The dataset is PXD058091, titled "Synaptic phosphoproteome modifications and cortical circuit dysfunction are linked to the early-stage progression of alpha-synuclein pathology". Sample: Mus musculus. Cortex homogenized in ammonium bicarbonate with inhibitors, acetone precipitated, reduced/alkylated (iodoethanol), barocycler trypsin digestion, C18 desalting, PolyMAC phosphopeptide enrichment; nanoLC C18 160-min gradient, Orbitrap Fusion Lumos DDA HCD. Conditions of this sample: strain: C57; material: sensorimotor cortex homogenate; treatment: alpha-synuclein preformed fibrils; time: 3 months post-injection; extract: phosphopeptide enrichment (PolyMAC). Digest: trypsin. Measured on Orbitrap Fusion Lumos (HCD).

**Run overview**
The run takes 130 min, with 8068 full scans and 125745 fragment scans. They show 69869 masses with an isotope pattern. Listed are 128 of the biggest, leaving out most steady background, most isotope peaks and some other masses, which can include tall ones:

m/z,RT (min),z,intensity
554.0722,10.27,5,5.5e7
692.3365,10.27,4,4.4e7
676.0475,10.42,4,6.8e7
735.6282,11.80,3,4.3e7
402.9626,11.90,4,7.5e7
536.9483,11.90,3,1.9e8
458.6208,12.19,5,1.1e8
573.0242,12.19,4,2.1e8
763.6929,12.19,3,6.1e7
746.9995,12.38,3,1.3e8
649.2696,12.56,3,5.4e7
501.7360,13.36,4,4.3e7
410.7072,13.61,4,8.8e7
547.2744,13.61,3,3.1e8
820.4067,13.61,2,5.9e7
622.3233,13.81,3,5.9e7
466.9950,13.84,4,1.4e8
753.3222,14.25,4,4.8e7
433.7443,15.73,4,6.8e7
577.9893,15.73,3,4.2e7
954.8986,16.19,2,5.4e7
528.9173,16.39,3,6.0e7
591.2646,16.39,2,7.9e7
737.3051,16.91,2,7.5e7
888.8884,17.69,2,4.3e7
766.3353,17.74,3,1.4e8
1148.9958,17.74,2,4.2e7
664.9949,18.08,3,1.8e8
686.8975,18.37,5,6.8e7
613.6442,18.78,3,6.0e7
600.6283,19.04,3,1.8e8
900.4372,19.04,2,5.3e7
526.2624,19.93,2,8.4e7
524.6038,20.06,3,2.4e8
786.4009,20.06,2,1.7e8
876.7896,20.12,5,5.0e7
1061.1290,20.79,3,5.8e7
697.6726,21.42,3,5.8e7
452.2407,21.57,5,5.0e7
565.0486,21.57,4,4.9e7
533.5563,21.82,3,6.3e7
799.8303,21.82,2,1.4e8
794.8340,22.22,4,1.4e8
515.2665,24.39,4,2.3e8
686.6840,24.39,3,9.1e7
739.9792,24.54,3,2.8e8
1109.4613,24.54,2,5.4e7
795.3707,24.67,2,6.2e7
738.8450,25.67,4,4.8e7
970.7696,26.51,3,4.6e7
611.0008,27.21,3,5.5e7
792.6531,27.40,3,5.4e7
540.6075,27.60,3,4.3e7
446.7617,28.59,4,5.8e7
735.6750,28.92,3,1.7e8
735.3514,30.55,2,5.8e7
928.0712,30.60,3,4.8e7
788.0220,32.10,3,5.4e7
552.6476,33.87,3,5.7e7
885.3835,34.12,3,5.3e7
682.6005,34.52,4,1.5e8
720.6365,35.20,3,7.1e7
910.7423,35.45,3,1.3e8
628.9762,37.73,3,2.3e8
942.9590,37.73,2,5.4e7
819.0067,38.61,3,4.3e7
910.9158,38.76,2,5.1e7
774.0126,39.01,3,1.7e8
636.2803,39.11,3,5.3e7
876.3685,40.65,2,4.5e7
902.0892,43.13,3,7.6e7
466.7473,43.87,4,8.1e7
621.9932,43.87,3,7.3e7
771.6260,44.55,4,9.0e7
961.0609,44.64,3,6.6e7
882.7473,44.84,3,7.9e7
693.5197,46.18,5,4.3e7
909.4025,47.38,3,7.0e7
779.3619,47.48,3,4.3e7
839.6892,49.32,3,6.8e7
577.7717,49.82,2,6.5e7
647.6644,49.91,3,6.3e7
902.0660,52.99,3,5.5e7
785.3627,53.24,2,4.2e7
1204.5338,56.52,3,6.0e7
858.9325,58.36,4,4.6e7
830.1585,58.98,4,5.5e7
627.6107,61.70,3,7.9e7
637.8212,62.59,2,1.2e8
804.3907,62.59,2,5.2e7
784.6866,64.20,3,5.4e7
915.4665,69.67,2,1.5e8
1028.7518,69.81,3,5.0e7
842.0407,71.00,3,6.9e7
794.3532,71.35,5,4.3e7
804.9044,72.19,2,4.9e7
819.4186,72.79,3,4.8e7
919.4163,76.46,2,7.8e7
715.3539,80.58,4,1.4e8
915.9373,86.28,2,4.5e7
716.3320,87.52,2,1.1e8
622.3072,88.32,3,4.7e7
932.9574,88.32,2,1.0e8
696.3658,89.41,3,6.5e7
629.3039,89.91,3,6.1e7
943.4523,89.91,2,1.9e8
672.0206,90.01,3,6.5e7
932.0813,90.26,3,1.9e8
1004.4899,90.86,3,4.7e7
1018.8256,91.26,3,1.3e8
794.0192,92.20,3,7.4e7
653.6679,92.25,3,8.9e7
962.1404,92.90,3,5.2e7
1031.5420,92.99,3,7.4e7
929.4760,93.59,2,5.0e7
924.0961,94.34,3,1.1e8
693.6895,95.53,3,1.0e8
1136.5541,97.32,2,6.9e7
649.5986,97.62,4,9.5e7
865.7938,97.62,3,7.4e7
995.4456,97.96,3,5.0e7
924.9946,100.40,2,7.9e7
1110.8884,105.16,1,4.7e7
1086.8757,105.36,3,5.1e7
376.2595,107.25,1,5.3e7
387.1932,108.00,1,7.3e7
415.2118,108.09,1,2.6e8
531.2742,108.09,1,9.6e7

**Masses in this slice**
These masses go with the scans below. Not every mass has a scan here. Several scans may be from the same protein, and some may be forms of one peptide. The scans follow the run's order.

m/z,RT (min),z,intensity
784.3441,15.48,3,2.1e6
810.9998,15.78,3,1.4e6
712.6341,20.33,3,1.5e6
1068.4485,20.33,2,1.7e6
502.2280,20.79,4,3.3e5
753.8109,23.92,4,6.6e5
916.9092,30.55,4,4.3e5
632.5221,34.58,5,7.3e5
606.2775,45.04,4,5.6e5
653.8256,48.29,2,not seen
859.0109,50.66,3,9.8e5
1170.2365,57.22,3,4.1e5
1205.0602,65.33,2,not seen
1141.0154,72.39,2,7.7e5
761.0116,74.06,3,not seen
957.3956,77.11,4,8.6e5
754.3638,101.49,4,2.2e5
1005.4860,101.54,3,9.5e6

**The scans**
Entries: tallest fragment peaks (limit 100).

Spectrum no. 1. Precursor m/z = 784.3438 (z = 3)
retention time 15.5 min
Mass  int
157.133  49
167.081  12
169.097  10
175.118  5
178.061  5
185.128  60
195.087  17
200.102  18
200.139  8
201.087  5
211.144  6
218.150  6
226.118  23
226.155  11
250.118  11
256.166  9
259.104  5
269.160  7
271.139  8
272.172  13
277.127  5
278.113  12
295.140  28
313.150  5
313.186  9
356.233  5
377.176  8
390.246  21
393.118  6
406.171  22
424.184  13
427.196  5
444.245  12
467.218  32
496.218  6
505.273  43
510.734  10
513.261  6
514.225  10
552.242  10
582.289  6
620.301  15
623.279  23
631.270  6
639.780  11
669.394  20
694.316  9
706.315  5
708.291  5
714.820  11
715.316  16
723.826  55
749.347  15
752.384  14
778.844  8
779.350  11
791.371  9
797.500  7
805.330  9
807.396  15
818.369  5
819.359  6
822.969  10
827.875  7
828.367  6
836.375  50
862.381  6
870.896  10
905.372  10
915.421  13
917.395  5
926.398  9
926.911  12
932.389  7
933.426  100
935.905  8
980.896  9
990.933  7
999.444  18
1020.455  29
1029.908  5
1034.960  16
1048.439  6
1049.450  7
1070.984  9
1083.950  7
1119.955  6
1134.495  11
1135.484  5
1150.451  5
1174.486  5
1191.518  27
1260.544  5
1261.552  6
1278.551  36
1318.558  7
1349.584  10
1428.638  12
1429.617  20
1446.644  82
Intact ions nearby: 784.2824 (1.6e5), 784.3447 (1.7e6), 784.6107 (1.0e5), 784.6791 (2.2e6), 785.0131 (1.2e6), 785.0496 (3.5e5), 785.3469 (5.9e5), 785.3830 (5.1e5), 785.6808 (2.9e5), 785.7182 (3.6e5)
Fragment annotation:
157.133 a2
169.097 int. PA
185.128 b2
200.102 int. AAG
201.087 int. AE
226.118 int. PQ
256.166 b3
259.104 int. SGN
271.139 int. AAGA
313.150 int. PASG
313.186 b4
390.246 y3
393.118 int. S(ph)PQ
427.196 int. PASGN
467.218 y8 2+
505.273 y4
510.734 y9 2+
513.261 b6
514.225 int. PASGNS
582.289 b7-H3PO4
620.301 y5
631.270 y12-NH3 2+
639.780 y12 2+
714.820 y14-H2O 2+
715.316 y14-NH3 2+
723.826 y14 2+
749.347 y6
778.844 y15-H2O 2+
779.350 y15-NH3 2+
807.396 b9-H3PO4
818.369 y7-H2O
819.359 y7-NH3
827.875 y16-NH3 2+
836.375 y7
870.896 y17-H3PO4 2+
905.372 b9
915.421 y8-H2O
933.426 y8
999.444 y20-H3PO4 2+
1020.455 y9
1034.960 y21-H3PO4 2+
1048.439 y20 2+
1083.950 y21 2+
1134.495 y10
1174.486 y11-NH3
1191.518 y11
1260.544 y12-H2O
1261.552 y12-H2O M+1
1278.551 y12
1349.584 y13
1428.638 y14-H2O
1429.617 y14-NH3
1446.644 y14
Plausible peptides:
1) LAAGAES(ph)PQPASGNSPSEDDRSK (0.99)
From: Protein kinase C epsilon type (Prkce, P16054)

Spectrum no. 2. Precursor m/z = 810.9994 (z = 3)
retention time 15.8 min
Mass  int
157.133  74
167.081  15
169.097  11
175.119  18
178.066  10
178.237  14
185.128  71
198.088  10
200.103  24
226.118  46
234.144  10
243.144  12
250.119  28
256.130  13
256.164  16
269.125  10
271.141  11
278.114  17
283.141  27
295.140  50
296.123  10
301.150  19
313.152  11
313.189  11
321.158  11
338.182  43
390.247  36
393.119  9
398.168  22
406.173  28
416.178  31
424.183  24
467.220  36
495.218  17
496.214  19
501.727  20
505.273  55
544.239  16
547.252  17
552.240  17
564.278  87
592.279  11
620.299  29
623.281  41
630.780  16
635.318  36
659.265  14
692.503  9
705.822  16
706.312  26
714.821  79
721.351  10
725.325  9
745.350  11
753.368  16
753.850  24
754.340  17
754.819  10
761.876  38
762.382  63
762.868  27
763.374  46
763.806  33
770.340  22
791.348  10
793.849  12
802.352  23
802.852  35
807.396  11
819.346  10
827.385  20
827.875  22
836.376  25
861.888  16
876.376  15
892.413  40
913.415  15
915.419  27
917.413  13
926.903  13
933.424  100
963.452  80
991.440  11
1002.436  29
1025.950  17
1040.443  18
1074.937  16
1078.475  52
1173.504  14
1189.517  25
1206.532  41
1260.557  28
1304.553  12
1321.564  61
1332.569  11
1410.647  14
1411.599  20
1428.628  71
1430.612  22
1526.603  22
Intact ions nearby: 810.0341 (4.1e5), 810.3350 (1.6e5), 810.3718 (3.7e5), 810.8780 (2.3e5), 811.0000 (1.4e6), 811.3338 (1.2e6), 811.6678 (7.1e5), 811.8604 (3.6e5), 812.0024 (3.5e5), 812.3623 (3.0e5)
Relative to scan 1, the neutral mass is about 79.97 Da heavier. The peaks in common include scan 1's b3, b4, y3, y4, y5, y7, y8 and y8 2+. Moved by the same mass, divided by the ion's charge: scan 1's y14 to 1526.603, y14 2+ to 763.806.
Fragment annotation:
157.133 a2
185.128 b2
200.103 int. AAG
234.144 y2
256.130 int. PAS
256.164 b3
271.141 int. AAGA
313.152 int. PASG
313.189 b4
390.247 y3
393.119 int. S(ph)PQ
467.220 y8 2+
501.727 y9-H3PO4 2+
505.273 y4
620.299 y5
630.780 y12-H3PO4 2+
714.821 y14-H3PO4 2+
754.819 y14-H2O 2+
763.806 y14 2+
807.396 b9-H3PO4
819.346 y7-NH3
827.385 y16-H3PO4 2+
836.376 y7
876.376 y16 2+
915.419 y8-H2O
933.424 y8
1002.436 b10
1074.937 y21-H3PO4 2+
1173.504 y11-H3PO4
1260.557 y12-H3PO4
1428.628 y14-H3PO4
1526.603 y14
Plausible peptides:
1) LAAGAES(ph)PQPASGNS(ph)PSEDDRSK (0.90)
2) LAAGAES(ph)PQPAS(ph)GNSPSEDDRSK (0.10)
Positional isomers that this scan does not fully resolve.
From: Protein kinase C epsilon type (Prkce, P16054)

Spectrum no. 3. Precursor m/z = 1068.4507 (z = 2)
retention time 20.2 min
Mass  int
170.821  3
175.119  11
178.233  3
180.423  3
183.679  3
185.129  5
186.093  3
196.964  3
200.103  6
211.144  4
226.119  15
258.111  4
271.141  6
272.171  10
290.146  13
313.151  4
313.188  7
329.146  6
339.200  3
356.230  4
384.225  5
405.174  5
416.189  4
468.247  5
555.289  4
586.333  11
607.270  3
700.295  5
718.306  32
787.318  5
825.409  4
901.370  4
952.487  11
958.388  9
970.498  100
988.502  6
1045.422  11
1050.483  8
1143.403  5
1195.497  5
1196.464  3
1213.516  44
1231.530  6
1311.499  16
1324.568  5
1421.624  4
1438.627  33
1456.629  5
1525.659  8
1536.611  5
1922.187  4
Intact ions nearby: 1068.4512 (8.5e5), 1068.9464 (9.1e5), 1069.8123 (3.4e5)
Against scan 1, the neutral mass is about 215.12 Da lighter. Recurring here: that scan's b2 and b4. Moved by the same mass: scan 1's y3 to 175.119 (y1 here), y4 to 290.146 (y2 here), y5 to 405.174 (y3 here), y8 to 718.306 (y6 here).
Fragment annotation:
175.119 y1
185.129 b2
200.103 int. AAG
226.119 int. PQ
258.111 int. GAE
271.141 int. AAGA
290.146 y2
313.151 int. SPQ
313.188 b4
329.146 int. AGAE
356.230 a5
384.225 b5
405.174 y3
607.270 y12-H3PO4 2+
700.295 y6-H2O
718.306 y6
787.318 y7-H3PO4
825.409 b9
901.370 y8-H3PO4
958.388 y9-H3PO4
1045.422 y10-H3PO4
1143.403 y10
1213.516 y12-H3PO4
1311.499 y12
1438.627 y14-H3PO4
1525.659 y15-H3PO4
1536.611 y14
Plausible peptides:
1) LAAGAESPQPASGNS(ph)PSEDDR (0.98)
From: Protein kinase C epsilon type (Prkce, P16054)

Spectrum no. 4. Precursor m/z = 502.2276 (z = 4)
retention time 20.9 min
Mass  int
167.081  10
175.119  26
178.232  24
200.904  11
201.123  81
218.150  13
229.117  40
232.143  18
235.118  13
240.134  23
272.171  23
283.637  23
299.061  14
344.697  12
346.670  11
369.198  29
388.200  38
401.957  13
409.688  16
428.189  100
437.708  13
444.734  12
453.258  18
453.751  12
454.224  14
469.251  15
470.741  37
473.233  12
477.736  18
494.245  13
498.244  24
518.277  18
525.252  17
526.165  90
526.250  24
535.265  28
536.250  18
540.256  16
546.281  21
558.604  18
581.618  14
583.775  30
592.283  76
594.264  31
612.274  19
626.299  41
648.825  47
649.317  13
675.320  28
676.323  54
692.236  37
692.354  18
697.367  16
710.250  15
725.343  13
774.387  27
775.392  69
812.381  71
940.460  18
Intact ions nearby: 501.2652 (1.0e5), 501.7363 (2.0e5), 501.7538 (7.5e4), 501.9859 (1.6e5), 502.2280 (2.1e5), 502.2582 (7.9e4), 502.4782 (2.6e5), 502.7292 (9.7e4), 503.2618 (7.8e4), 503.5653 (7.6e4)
Fragment annotation:
175.119 y1
201.123 int. SL
232.143 y2
369.198 y3
428.189 b4-H3PO4
470.741 y7 2+
477.736 precursor-H3PO4 4+
494.245 y12 3+
498.244 y4
526.165 b4
526.250 y8-H2O 2+
535.265 y8 2+
583.775 y9-NH3 2+
592.283 y9 2+
612.274 b6-H3PO4
626.299 y5
648.825 y10 2+
692.236 b6-H2O
710.250 b6
812.381 y6
Plausible peptides:
1) RS(ph)SDPSLNEKWQEHGR (0.65)
2) RSS(ph)DPSLNEKWQEHGR (0.30)
Positional isomers that this scan does not fully resolve.
From: Phosphatidylinositol-3,5-bisphosphate 3-phosphatase MTMR3 (Mtmr3, Q8K296)

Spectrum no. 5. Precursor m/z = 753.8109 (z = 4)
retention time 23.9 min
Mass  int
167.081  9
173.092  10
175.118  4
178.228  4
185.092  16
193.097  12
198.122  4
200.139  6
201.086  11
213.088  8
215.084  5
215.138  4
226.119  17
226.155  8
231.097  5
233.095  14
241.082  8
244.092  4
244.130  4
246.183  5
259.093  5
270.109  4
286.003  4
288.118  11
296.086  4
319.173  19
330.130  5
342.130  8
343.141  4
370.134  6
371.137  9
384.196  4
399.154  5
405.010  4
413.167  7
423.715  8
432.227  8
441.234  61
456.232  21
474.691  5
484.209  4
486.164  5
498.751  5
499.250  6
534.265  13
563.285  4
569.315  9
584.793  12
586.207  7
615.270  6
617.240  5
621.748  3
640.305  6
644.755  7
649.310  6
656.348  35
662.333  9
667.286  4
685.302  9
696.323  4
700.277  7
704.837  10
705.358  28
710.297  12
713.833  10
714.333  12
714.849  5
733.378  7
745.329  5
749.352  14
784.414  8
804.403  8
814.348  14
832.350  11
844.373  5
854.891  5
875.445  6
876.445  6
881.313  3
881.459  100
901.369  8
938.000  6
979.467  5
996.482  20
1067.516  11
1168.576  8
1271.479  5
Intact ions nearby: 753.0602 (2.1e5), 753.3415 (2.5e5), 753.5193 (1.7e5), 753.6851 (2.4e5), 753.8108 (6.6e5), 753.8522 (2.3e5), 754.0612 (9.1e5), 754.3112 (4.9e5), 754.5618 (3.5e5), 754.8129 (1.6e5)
Fragment annotation:
173.092 int. TA
175.118 y1
185.092 int. DP-CO
198.122 int. PQ-CO
200.139 int. KA
201.086 int. AE
213.088 int. DP
226.119 int. PQ
231.097 int. ET
233.095 a2
241.082 int. EE-H2O
244.092 int. QD
244.130 int. DK
259.093 int. EE
270.109 int. AES-H2O
288.118 int. AES
319.173 y3
330.130 int. AEE
371.137 b3-H2O
384.196 y7-NH3 2+
432.227 y8-H2O 2+
441.234 y8 2+
456.232 y4
486.164 b4-H2O
498.751 y9 2+
499.250 y9 2+ M+1
534.265 y10 2+
569.315 y5
584.793 y11 2+
640.305 y12-H2O 2+
649.310 y12 2+
656.348 y6
685.302 b6-H2O
713.833 y13 2+
714.333 y13 2+ M+1
749.352 y14 2+
784.414 y7
814.348 b7-H2O
832.350 b7
881.459 y8
901.369 b8-H2O
979.467 y9-NH3
996.482 y9
1067.516 y10
1168.576 y11
Plausible peptides:
1) EMQDKAESES(ph)DGQAEETADPQSLHSGR (0.60)
2) EMQDKAES(ph)ESDGQAEETADPQSLHSGR (0.40)
Positional isomers that this scan does not fully resolve.
From: Eukaryotic translation initiation factor 4 gamma 3 (Eif4g3, Q80XI3)

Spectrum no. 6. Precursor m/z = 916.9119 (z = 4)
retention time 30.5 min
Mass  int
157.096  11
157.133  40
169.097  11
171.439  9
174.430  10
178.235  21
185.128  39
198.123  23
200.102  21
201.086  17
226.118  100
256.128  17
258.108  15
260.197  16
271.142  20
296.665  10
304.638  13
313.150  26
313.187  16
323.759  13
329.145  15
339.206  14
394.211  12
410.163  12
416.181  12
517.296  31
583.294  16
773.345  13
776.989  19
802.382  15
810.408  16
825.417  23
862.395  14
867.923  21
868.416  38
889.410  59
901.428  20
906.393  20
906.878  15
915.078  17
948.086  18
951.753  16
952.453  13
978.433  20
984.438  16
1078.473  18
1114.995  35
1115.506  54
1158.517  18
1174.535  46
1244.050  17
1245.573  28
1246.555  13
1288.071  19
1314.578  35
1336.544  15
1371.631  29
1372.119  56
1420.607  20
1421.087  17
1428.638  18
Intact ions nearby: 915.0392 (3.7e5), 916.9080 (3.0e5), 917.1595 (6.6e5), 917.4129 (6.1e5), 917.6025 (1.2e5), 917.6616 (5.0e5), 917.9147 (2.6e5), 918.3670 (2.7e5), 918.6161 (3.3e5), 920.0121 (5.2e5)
Fragment annotation:
157.133 a2
185.128 b2
200.102 int. AAG
256.128 int. PAS
258.108 int. GAE
260.197 y2
271.142 int. AAGA
313.150 int. SPQ
313.187 b4
329.145 int. AGAE
394.211 int. PQPA
517.296 y4
825.417 b9
889.410 y7
1114.995 y20-H3PO4 2+
1115.506 y20-H3PO4 2+ M+1
1158.517 y21-H3PO4 2+
1174.535 y10
1244.050 y23-H3PO4 2+
1245.573 y11
1314.578 y12-H3PO4
1336.544 y24 2+
1371.631 y26-H3PO4 2+
1420.607 y26 2+
1428.638 b29-NH3 2+
Plausible peptides:
1) LAAGAESPQPASGNSPSEDDRSKS(ph)APTSPC(cam)DQELK (0.40)
2) LAAGAESPQPASGNSPS(ph)EDDRSKSAPTSPC(cam)DQELK (0.25)
3) LAAGAESPQPASGNSPSEDDRS(ph)KSAPTSPC(cam)DQELK (0.15)
4) LAAGAESPQPASGNS(ph)PSEDDRSKSAPTSPC(cam)DQELK (0.10)
Positional isomers that this scan does not fully resolve.
From: Protein kinase C epsilon type (Prkce, P16054)

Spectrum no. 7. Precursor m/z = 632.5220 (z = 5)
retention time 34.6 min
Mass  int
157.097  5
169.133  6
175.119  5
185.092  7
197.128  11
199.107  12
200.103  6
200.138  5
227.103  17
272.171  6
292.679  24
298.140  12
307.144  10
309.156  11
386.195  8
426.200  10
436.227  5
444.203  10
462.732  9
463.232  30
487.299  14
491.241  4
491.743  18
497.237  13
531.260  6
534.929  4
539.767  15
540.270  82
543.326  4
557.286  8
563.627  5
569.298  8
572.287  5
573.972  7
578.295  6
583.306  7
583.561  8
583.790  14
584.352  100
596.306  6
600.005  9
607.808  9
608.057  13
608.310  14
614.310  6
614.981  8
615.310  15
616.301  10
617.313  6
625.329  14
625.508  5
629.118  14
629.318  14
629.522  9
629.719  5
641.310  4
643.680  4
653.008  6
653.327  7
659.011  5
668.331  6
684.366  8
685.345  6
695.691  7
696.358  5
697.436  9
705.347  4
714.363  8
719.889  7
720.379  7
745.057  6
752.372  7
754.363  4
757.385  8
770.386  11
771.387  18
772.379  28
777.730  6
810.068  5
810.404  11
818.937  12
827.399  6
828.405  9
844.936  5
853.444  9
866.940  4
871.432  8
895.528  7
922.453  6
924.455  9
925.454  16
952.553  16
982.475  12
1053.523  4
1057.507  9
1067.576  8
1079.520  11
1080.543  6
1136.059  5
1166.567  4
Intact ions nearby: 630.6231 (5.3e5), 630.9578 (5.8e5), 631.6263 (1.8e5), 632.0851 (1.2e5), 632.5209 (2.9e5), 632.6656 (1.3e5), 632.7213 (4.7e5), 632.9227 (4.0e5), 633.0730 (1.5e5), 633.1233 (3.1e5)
Fragment annotation:
307.144 y2
436.227 y7 2+
444.203 y3
491.743 y8-H2O 2+
557.286 y4
578.295 b14 3+
608.310 b5-H2O
629.118 precursor-NH3 5+
629.318 precursor-NH3 5+ M+1
629.522 precursor-NH3 5+ M+2
629.719 precursor-NH3 5+ M+3
641.310 y11-NH3 2+
685.345 y5
705.347 y12-NH3 2+
720.379 b18 3+
754.363 y6-H2O
772.379 y6
810.404 b13 2+
853.444 y7-H2O
866.940 b14 2+
922.453 b15-NH3 2+
982.475 y8-H2O
1057.507 y9
1136.059 b19-NH3 2+
Plausible peptides:
1) QLQQQREEKEQHGLQLQGEVSQLHC(cam)K (0.90)
From: Early endosome antigen 1 (Eea1, Q8BL66)

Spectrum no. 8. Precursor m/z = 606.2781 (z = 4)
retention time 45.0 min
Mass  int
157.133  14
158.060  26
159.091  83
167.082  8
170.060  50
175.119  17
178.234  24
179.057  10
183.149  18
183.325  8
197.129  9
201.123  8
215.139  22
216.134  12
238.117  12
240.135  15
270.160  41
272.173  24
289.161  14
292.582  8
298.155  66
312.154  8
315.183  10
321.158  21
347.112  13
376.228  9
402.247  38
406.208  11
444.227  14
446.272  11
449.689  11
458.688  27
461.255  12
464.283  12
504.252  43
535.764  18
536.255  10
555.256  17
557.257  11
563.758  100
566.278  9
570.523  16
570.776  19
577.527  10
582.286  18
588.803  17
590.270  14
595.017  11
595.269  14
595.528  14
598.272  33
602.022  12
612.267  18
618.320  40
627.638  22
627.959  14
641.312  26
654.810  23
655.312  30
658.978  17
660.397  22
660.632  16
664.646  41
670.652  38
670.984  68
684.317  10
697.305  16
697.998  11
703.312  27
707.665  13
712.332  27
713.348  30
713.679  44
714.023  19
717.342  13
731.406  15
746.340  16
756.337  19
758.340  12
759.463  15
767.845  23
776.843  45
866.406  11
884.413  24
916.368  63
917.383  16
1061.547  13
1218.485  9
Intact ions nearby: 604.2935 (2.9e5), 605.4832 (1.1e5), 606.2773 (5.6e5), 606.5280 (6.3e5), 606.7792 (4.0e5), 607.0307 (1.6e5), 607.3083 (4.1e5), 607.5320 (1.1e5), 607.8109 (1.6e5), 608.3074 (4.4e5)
Fragment annotation:
159.091 imm. W
175.119 y1
289.161 y2
298.155 b2-NH3
312.154 y5-H2O 2+
315.183 b2
321.158 y5 2+
444.227 b3
458.688 y7 2+
504.252 y4
563.758 y9 2+
598.272 y10-H3PO4 2+
602.022 precursor-NH3 4+
641.312 y5
654.810 y11-H3PO4 2+
655.312 y11-H3PO4 2+ M+1
703.312 y17 3+
756.337 y6
776.843 y13-H3PO4 2+
884.413 y15-H3PO4 2+
916.368 y7
Plausible peptides:
1) WKELSKEDLS(ph)PIC(cam)DHSQNR (0.99)
From: Tyrosine-protein phosphatase non-receptor type 2 (Ptpn2, Q06180)

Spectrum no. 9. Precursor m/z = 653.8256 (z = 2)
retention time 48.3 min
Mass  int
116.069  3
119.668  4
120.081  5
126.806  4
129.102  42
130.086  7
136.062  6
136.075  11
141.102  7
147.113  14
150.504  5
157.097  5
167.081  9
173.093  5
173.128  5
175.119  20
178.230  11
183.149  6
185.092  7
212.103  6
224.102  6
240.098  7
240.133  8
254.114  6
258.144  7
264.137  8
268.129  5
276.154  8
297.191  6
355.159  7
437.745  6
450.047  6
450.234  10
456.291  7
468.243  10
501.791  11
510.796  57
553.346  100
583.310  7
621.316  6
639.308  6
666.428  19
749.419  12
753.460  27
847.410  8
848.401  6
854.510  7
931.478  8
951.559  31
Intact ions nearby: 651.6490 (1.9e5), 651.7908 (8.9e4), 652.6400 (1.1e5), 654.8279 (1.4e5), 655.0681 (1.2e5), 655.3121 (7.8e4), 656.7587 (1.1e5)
Fragment annotation:
175.119 y1
355.159 b4-H3PO4
456.291 y4
510.796 y10-H3PO4 2+
553.346 y5
666.428 y6
753.460 y7
854.510 y8
951.559 y9
Plausible peptides:
1) TSS(ph)PTSLPPLAR (0.90)
From: Eukaryotic translation initiation factor 4 gamma 3 (Eif4g3, Q80XI3)

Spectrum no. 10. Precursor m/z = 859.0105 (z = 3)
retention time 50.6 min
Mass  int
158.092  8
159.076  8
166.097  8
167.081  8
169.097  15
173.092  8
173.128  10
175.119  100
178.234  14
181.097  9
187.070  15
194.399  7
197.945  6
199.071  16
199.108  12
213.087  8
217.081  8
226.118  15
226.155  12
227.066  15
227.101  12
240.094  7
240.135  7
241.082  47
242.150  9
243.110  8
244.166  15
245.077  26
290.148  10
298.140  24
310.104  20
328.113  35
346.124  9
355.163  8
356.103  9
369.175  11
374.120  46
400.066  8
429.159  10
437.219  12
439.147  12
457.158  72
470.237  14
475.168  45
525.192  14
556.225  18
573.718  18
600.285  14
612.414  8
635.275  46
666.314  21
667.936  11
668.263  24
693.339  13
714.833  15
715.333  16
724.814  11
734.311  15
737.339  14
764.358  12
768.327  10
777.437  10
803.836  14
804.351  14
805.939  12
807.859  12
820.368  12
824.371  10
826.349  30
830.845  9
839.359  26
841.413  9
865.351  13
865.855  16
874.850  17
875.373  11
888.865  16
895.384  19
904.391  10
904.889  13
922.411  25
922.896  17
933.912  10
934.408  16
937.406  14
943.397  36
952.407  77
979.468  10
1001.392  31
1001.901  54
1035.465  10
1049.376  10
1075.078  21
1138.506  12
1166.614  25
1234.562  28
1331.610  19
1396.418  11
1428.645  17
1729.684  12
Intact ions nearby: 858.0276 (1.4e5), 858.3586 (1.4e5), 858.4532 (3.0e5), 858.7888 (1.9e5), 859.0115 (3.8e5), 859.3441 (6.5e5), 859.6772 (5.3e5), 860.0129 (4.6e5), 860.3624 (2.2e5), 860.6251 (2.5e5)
Fragment annotation:
158.092 y1-NH3
175.119 y1
199.071 b2-H2O
217.081 b2
290.148 y2
298.140 int. PEA
369.175 y5 2+
437.219 y3
600.285 y4
666.314 y11 2+
714.833 y12 2+
715.333 y12 2+ M+1
737.339 y5
826.349 precursor-H3PO4 3+
904.391 y7-H2O
922.411 y7
933.912 y16 2+
934.408 y16 2+ M+1
1049.376 b10-H3PO4
1234.562 y10
1331.610 y11
1428.645 y12
Plausible peptides:
1) SEDT(ph)VPEAAS(ph)PPPSQGQHYFDR (0.60)
2) S(ph)EDTVPEAAS(ph)PPPSQGQHYFDR (0.30)
3) S(ph)EDT(ph)VPEAASPPPSQGQHYFDR (0.10)
Positional isomers that this scan does not fully resolve.
From: Beta-adducin (Add2, Q9QYB8)

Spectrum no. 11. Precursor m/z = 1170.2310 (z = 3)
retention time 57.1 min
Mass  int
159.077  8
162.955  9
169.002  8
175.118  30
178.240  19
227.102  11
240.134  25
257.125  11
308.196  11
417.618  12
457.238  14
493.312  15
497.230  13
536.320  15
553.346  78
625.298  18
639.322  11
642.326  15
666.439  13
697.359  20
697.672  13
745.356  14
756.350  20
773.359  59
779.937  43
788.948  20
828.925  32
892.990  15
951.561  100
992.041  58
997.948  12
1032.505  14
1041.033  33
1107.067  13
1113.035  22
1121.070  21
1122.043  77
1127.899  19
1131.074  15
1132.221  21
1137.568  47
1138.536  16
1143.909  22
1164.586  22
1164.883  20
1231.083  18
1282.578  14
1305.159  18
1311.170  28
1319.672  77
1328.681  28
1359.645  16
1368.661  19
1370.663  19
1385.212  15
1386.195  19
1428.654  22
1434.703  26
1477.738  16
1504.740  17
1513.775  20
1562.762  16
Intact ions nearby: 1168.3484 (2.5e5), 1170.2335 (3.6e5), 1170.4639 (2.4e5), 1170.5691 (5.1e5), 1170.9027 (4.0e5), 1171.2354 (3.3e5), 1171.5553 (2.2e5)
Compared with scan 9, the neutral mass is about 2202.03 Da heavier. Recurring here: scan 9's y1, y5, y6 and y9.
Fragment annotation:
175.118 y1
227.102 int. PE
240.134 b2-H2O
257.125 int. QAG
308.196 int. LPP
457.238 b4
497.230 b5-NH3
536.320 y5-NH3
553.346 y5
625.298 b6-NH3
642.326 b6
666.439 y6
773.359 b7
779.937 y15-H3PO4 2+
828.925 y15 2+
892.990 y17-H3PO4 2+
951.561 y9
992.041 y19-H3PO4 2+
1032.505 y19-NH3 2+
1041.033 y19 2+
1137.568 precursor-H3PO4 3+
1282.578 b13-NH3
1319.672 y26-H3PO4 2+
1359.645 y26-H2O 2+
1368.661 y26 2+
1385.212 y27-H3PO4 2+
1428.654 b14
1477.738 y29-H3PO4 2+
Plausible peptides:
1) KEQAGQMPETAAGEPTPEPPRTSS(ph)PTSLPPLAR (0.75)
2) KEQAGQMPETAAGEPTPEPPRTS(ph)SPTSLPPLAR (0.10)
3) KEQAGQMPETAAGEPTPEPPRT(ph)SSPTSLPPLAR (0.05)
Positional isomers that this scan does not fully resolve.
From: Eukaryotic translation initiation factor 4 gamma 3 (Eif4g3, Q80XI3)

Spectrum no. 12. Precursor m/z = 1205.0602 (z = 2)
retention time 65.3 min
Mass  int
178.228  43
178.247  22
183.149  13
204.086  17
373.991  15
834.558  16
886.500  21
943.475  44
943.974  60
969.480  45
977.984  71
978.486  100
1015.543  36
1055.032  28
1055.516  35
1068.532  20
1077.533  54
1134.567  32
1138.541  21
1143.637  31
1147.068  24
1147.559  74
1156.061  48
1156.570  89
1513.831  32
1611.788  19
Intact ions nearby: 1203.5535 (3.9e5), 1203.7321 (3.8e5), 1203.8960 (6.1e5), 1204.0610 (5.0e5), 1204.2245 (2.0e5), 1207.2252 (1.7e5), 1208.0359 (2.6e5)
Fragment annotation:
886.500 y7
943.475 y15 2+
943.974 y15 2+ M+1
977.984 y16-H3PO4 2+
978.486 y16-H3PO4 2+ M+1
1015.543 y8
1143.637 y9
1156.061 precursor-H3PO4 2+
1156.570 precursor-H3PO4 2+ M+1
1513.831 y12
Plausible peptides:
1) SAPTS(ph)PC(cam)DQELKELENNIRK (0.80)
2) S(ph)APTSPC(cam)DQELKELENNIRK (0.10)
Positional isomers that this scan does not fully resolve.
From: Protein kinase C epsilon type (Prkce, P16054)

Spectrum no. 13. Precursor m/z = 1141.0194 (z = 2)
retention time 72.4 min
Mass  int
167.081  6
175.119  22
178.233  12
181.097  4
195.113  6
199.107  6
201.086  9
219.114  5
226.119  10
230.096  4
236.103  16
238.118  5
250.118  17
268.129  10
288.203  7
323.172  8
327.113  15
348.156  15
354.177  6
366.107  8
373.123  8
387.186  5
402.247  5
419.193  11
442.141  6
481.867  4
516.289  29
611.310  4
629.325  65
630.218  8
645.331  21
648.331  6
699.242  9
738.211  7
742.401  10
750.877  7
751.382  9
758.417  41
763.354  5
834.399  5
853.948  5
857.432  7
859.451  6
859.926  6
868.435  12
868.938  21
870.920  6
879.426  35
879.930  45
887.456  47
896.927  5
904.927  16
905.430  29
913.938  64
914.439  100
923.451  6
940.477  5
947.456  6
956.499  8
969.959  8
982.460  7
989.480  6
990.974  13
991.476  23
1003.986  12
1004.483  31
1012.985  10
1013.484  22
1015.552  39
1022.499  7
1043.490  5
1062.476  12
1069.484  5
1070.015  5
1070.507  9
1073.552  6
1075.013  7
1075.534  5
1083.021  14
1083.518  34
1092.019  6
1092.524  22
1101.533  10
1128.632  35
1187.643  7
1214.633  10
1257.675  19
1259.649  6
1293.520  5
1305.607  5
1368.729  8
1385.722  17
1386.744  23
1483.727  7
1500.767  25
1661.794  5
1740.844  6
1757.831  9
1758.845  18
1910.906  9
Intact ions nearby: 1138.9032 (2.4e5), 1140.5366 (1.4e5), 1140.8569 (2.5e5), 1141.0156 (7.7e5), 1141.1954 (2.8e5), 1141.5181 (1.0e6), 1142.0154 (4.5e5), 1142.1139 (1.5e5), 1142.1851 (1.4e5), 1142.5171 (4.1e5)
Fragment annotation:
175.119 y1
238.118 b3-H2O
288.203 y2
366.107 int. PTS(ph)
402.247 y3
516.289 y4
630.218 int. PC(cam)DQE
645.331 y5
738.211 int. PTS(ph)PC(cam)D
750.877 y12 2+
751.382 y12 2+ M+1
758.417 y6
870.920 y14-NH3 2+
879.426 y14 2+
879.930 y14 2+ M+1
887.456 y7
913.938 y15-H3PO4 2+
914.439 y15-H3PO4 2+ M+1
1012.985 y17-H3PO4 2+
1013.484 y17-H3PO4 2+ M+1
1015.552 y8
1092.019 precursor-H3PO4 2+
1128.632 y9
1257.675 y10
1368.729 y11-NH3
1385.722 y11
1483.727 y12-NH3
1500.767 y12
1740.844 y14-NH3
1757.831 y14
1758.845 y14 M+1
Plausible peptides:
1) SAPTS(ph)PC(cam)DQELKELENNIR (0.85)
From: Protein kinase C epsilon type (Prkce, P16054)

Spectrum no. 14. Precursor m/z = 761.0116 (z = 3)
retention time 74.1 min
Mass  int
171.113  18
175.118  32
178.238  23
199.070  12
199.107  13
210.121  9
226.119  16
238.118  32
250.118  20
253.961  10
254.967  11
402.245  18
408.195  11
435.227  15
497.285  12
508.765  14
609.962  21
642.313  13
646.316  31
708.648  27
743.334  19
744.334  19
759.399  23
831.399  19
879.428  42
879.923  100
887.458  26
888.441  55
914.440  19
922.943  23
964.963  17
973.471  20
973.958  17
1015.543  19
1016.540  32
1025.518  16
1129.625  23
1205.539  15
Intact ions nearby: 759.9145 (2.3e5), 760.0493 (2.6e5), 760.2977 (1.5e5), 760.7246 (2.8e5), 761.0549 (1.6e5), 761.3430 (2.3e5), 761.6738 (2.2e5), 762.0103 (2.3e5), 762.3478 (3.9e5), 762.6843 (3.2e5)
Same neutral mass as scan 13, in a different charge state, but 2 min later. A modification may sit on another residue here, which would move the fragments between the two sites. The peaks in common include that scan's y1, y3, y7, y8 and y14 2+.
Fragment annotation:
175.118 y1
238.118 b3-H3PO4
402.245 y3
435.227 y7-H2O 2+
879.428 y14 2+
887.458 y7
922.943 y15 2+
973.471 y16 2+
1015.543 y8
Plausible peptides:
1) S(ph)APTSPC(cam)DQELKELENNIR (0.85)
From: Protein kinase C epsilon type (Prkce, P16054)

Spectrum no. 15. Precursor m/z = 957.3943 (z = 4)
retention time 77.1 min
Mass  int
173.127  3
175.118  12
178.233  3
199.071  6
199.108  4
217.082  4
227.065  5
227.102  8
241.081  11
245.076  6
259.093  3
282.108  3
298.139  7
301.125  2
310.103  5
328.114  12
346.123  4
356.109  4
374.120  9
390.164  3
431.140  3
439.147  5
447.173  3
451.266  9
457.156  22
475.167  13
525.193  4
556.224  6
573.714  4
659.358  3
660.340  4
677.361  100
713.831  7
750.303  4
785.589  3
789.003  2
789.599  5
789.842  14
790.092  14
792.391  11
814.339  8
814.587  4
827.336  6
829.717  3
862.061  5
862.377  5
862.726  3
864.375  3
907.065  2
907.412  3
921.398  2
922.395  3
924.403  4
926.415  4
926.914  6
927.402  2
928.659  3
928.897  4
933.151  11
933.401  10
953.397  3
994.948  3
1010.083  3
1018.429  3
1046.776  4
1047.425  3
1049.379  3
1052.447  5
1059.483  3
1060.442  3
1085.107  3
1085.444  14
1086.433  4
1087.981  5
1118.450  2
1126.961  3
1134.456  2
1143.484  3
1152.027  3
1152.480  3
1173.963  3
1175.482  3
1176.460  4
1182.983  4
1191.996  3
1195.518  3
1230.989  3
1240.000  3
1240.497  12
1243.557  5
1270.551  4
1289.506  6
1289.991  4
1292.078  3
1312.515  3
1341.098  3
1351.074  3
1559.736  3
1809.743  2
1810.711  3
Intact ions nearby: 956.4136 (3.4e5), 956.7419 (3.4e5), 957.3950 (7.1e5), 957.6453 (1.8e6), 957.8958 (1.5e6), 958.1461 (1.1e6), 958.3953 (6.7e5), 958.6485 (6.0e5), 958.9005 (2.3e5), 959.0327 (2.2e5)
Fragment annotation:
175.118 y1
199.071 b2-H2O
217.082 b2
298.139 int. PEA
328.114 int. DDP
390.164 int. PEY
451.266 y3
457.156 int. EDDP
659.358 y5-H2O
660.340 y5-NH3
677.361 y5
713.831 y11 2+
792.391 y6
907.412 y7
926.415 y14 2+
926.914 y14 2+ M+1
994.948 y15 2+
1018.429 y8-H2O
1049.379 b10-H3PO4
1134.456 b20-H2O 2+
1243.557 y20 2+
1270.551 y10
1292.078 y21 2+
Plausible peptides:
1) SEDT(ph)VPEAAS(ph)PPPSQGQHYFDRFSEDDPEYLR (0.75)
2) S(ph)EDTVPEAAS(ph)PPPSQGQHYFDRFSEDDPEYLR (0.15)
Positional isomers that this scan does not fully resolve.
From: Beta-adducin (Add2, Q9QYB8)

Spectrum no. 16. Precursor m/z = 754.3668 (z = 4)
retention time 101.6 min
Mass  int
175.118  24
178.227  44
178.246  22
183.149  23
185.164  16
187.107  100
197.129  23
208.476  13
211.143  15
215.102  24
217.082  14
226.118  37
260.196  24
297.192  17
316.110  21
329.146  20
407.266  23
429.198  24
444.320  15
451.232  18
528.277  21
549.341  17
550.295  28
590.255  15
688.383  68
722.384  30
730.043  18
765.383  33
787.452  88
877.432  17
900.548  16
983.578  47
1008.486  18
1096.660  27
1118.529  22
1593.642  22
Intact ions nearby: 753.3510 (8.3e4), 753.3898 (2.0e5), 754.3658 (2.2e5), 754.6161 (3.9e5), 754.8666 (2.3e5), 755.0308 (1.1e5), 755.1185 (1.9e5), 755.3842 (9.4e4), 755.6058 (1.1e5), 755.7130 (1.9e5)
Fragment annotation:
183.149 int. PI-CO
187.107 a2
211.143 int. PI
215.102 b2
260.196 y2
316.110 int. DEA
329.146 b3
429.198 int. DEAI
444.320 y4
590.255 b5
688.383 y6
787.452 y7
900.548 y8
983.578 y9-H3PO4
1096.660 y10-H3PO4
1593.642 b13-NH3
Plausible peptides:
1) DVNNFDQDFTREEPILT(ph)LVDEAIIK (0.85)
From: Protein kinase C epsilon type (Prkce, P16054)

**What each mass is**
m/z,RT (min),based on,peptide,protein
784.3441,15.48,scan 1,LAAGAES(ph)PQPASGNSPSEDDRSK,Prkce
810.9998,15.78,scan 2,LAAGAES(ph)PQPASGNS(ph)PSEDDRSK (site uncertain),Prkce
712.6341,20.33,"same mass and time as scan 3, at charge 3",LAAGAESPQPASGNS(ph)PSEDDR,Prkce
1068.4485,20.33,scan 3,LAAGAESPQPASGNS(ph)PSEDDR,Prkce
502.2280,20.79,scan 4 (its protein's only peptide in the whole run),RS(ph)SDPSLNEKWQEHGR (site uncertain),Mtmr3 (rests on one peptide)
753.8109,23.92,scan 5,EMQDKAESES(ph)DGQAEETADPQSLHSGR (site uncertain),Eif4g3
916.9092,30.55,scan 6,LAAGAESPQPASGNSPSEDDRSKS(ph)APTSPC(cam)DQELK (site uncertain),Prkce
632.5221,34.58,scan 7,QLQQQREEKEQHGLQLQGEVSQLHC(cam)K,Eea1
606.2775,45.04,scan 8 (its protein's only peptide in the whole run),WKELSKEDLS(ph)PIC(cam)DHSQNR,Ptpn2 (rests on one peptide)
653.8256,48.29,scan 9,TSS(ph)PTSLPPLAR,Eif4g3
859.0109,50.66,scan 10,SEDT(ph)VPEAAS(ph)PPPSQGQHYFDR (site uncertain),Add2
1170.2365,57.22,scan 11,KEQAGQMPETAAGEPTPEPPRTSS(ph)PTSLPPLAR (site uncertain),Eif4g3
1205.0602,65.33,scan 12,SAPTS(ph)PC(cam)DQELKELENNIRK (site uncertain),Prkce
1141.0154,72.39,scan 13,SAPTS(ph)PC(cam)DQELKELENNIR,Prkce
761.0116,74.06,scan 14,S(ph)APTSPC(cam)DQELKELENNIR,Prkce
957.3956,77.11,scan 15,SEDT(ph)VPEAAS(ph)PPPSQGQHYFDRFSEDDPEYLR (site uncertain),Add2
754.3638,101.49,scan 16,DVNNFDQDFTREEPILT(ph)LVDEAIIK,Prkce
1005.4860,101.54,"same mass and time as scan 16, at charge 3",DVNNFDQDFTREEPILT(ph)LVDEAIIK,Prkce

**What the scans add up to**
- Scans 1, 2, 3, 6, 12, 13, 14 and 16: 6 peptides of Protein kinase C epsilon type (Prkce, P16054). These scans cover residues 323-365 and 694-718 of its 737 residues.
- Scans 5, 9 and 11: 3 peptides of Eukaryotic translation initiation factor 4 gamma 3 (Eif4g3, Q80XI3). These scans cover residues 244-276 and 463-489 of its 1579 residues.
- Scans 10 and 15: 2 peptides of Beta-adducin (Add2, Q9QYB8). These scans cover residues 2-33 of its 725 residues.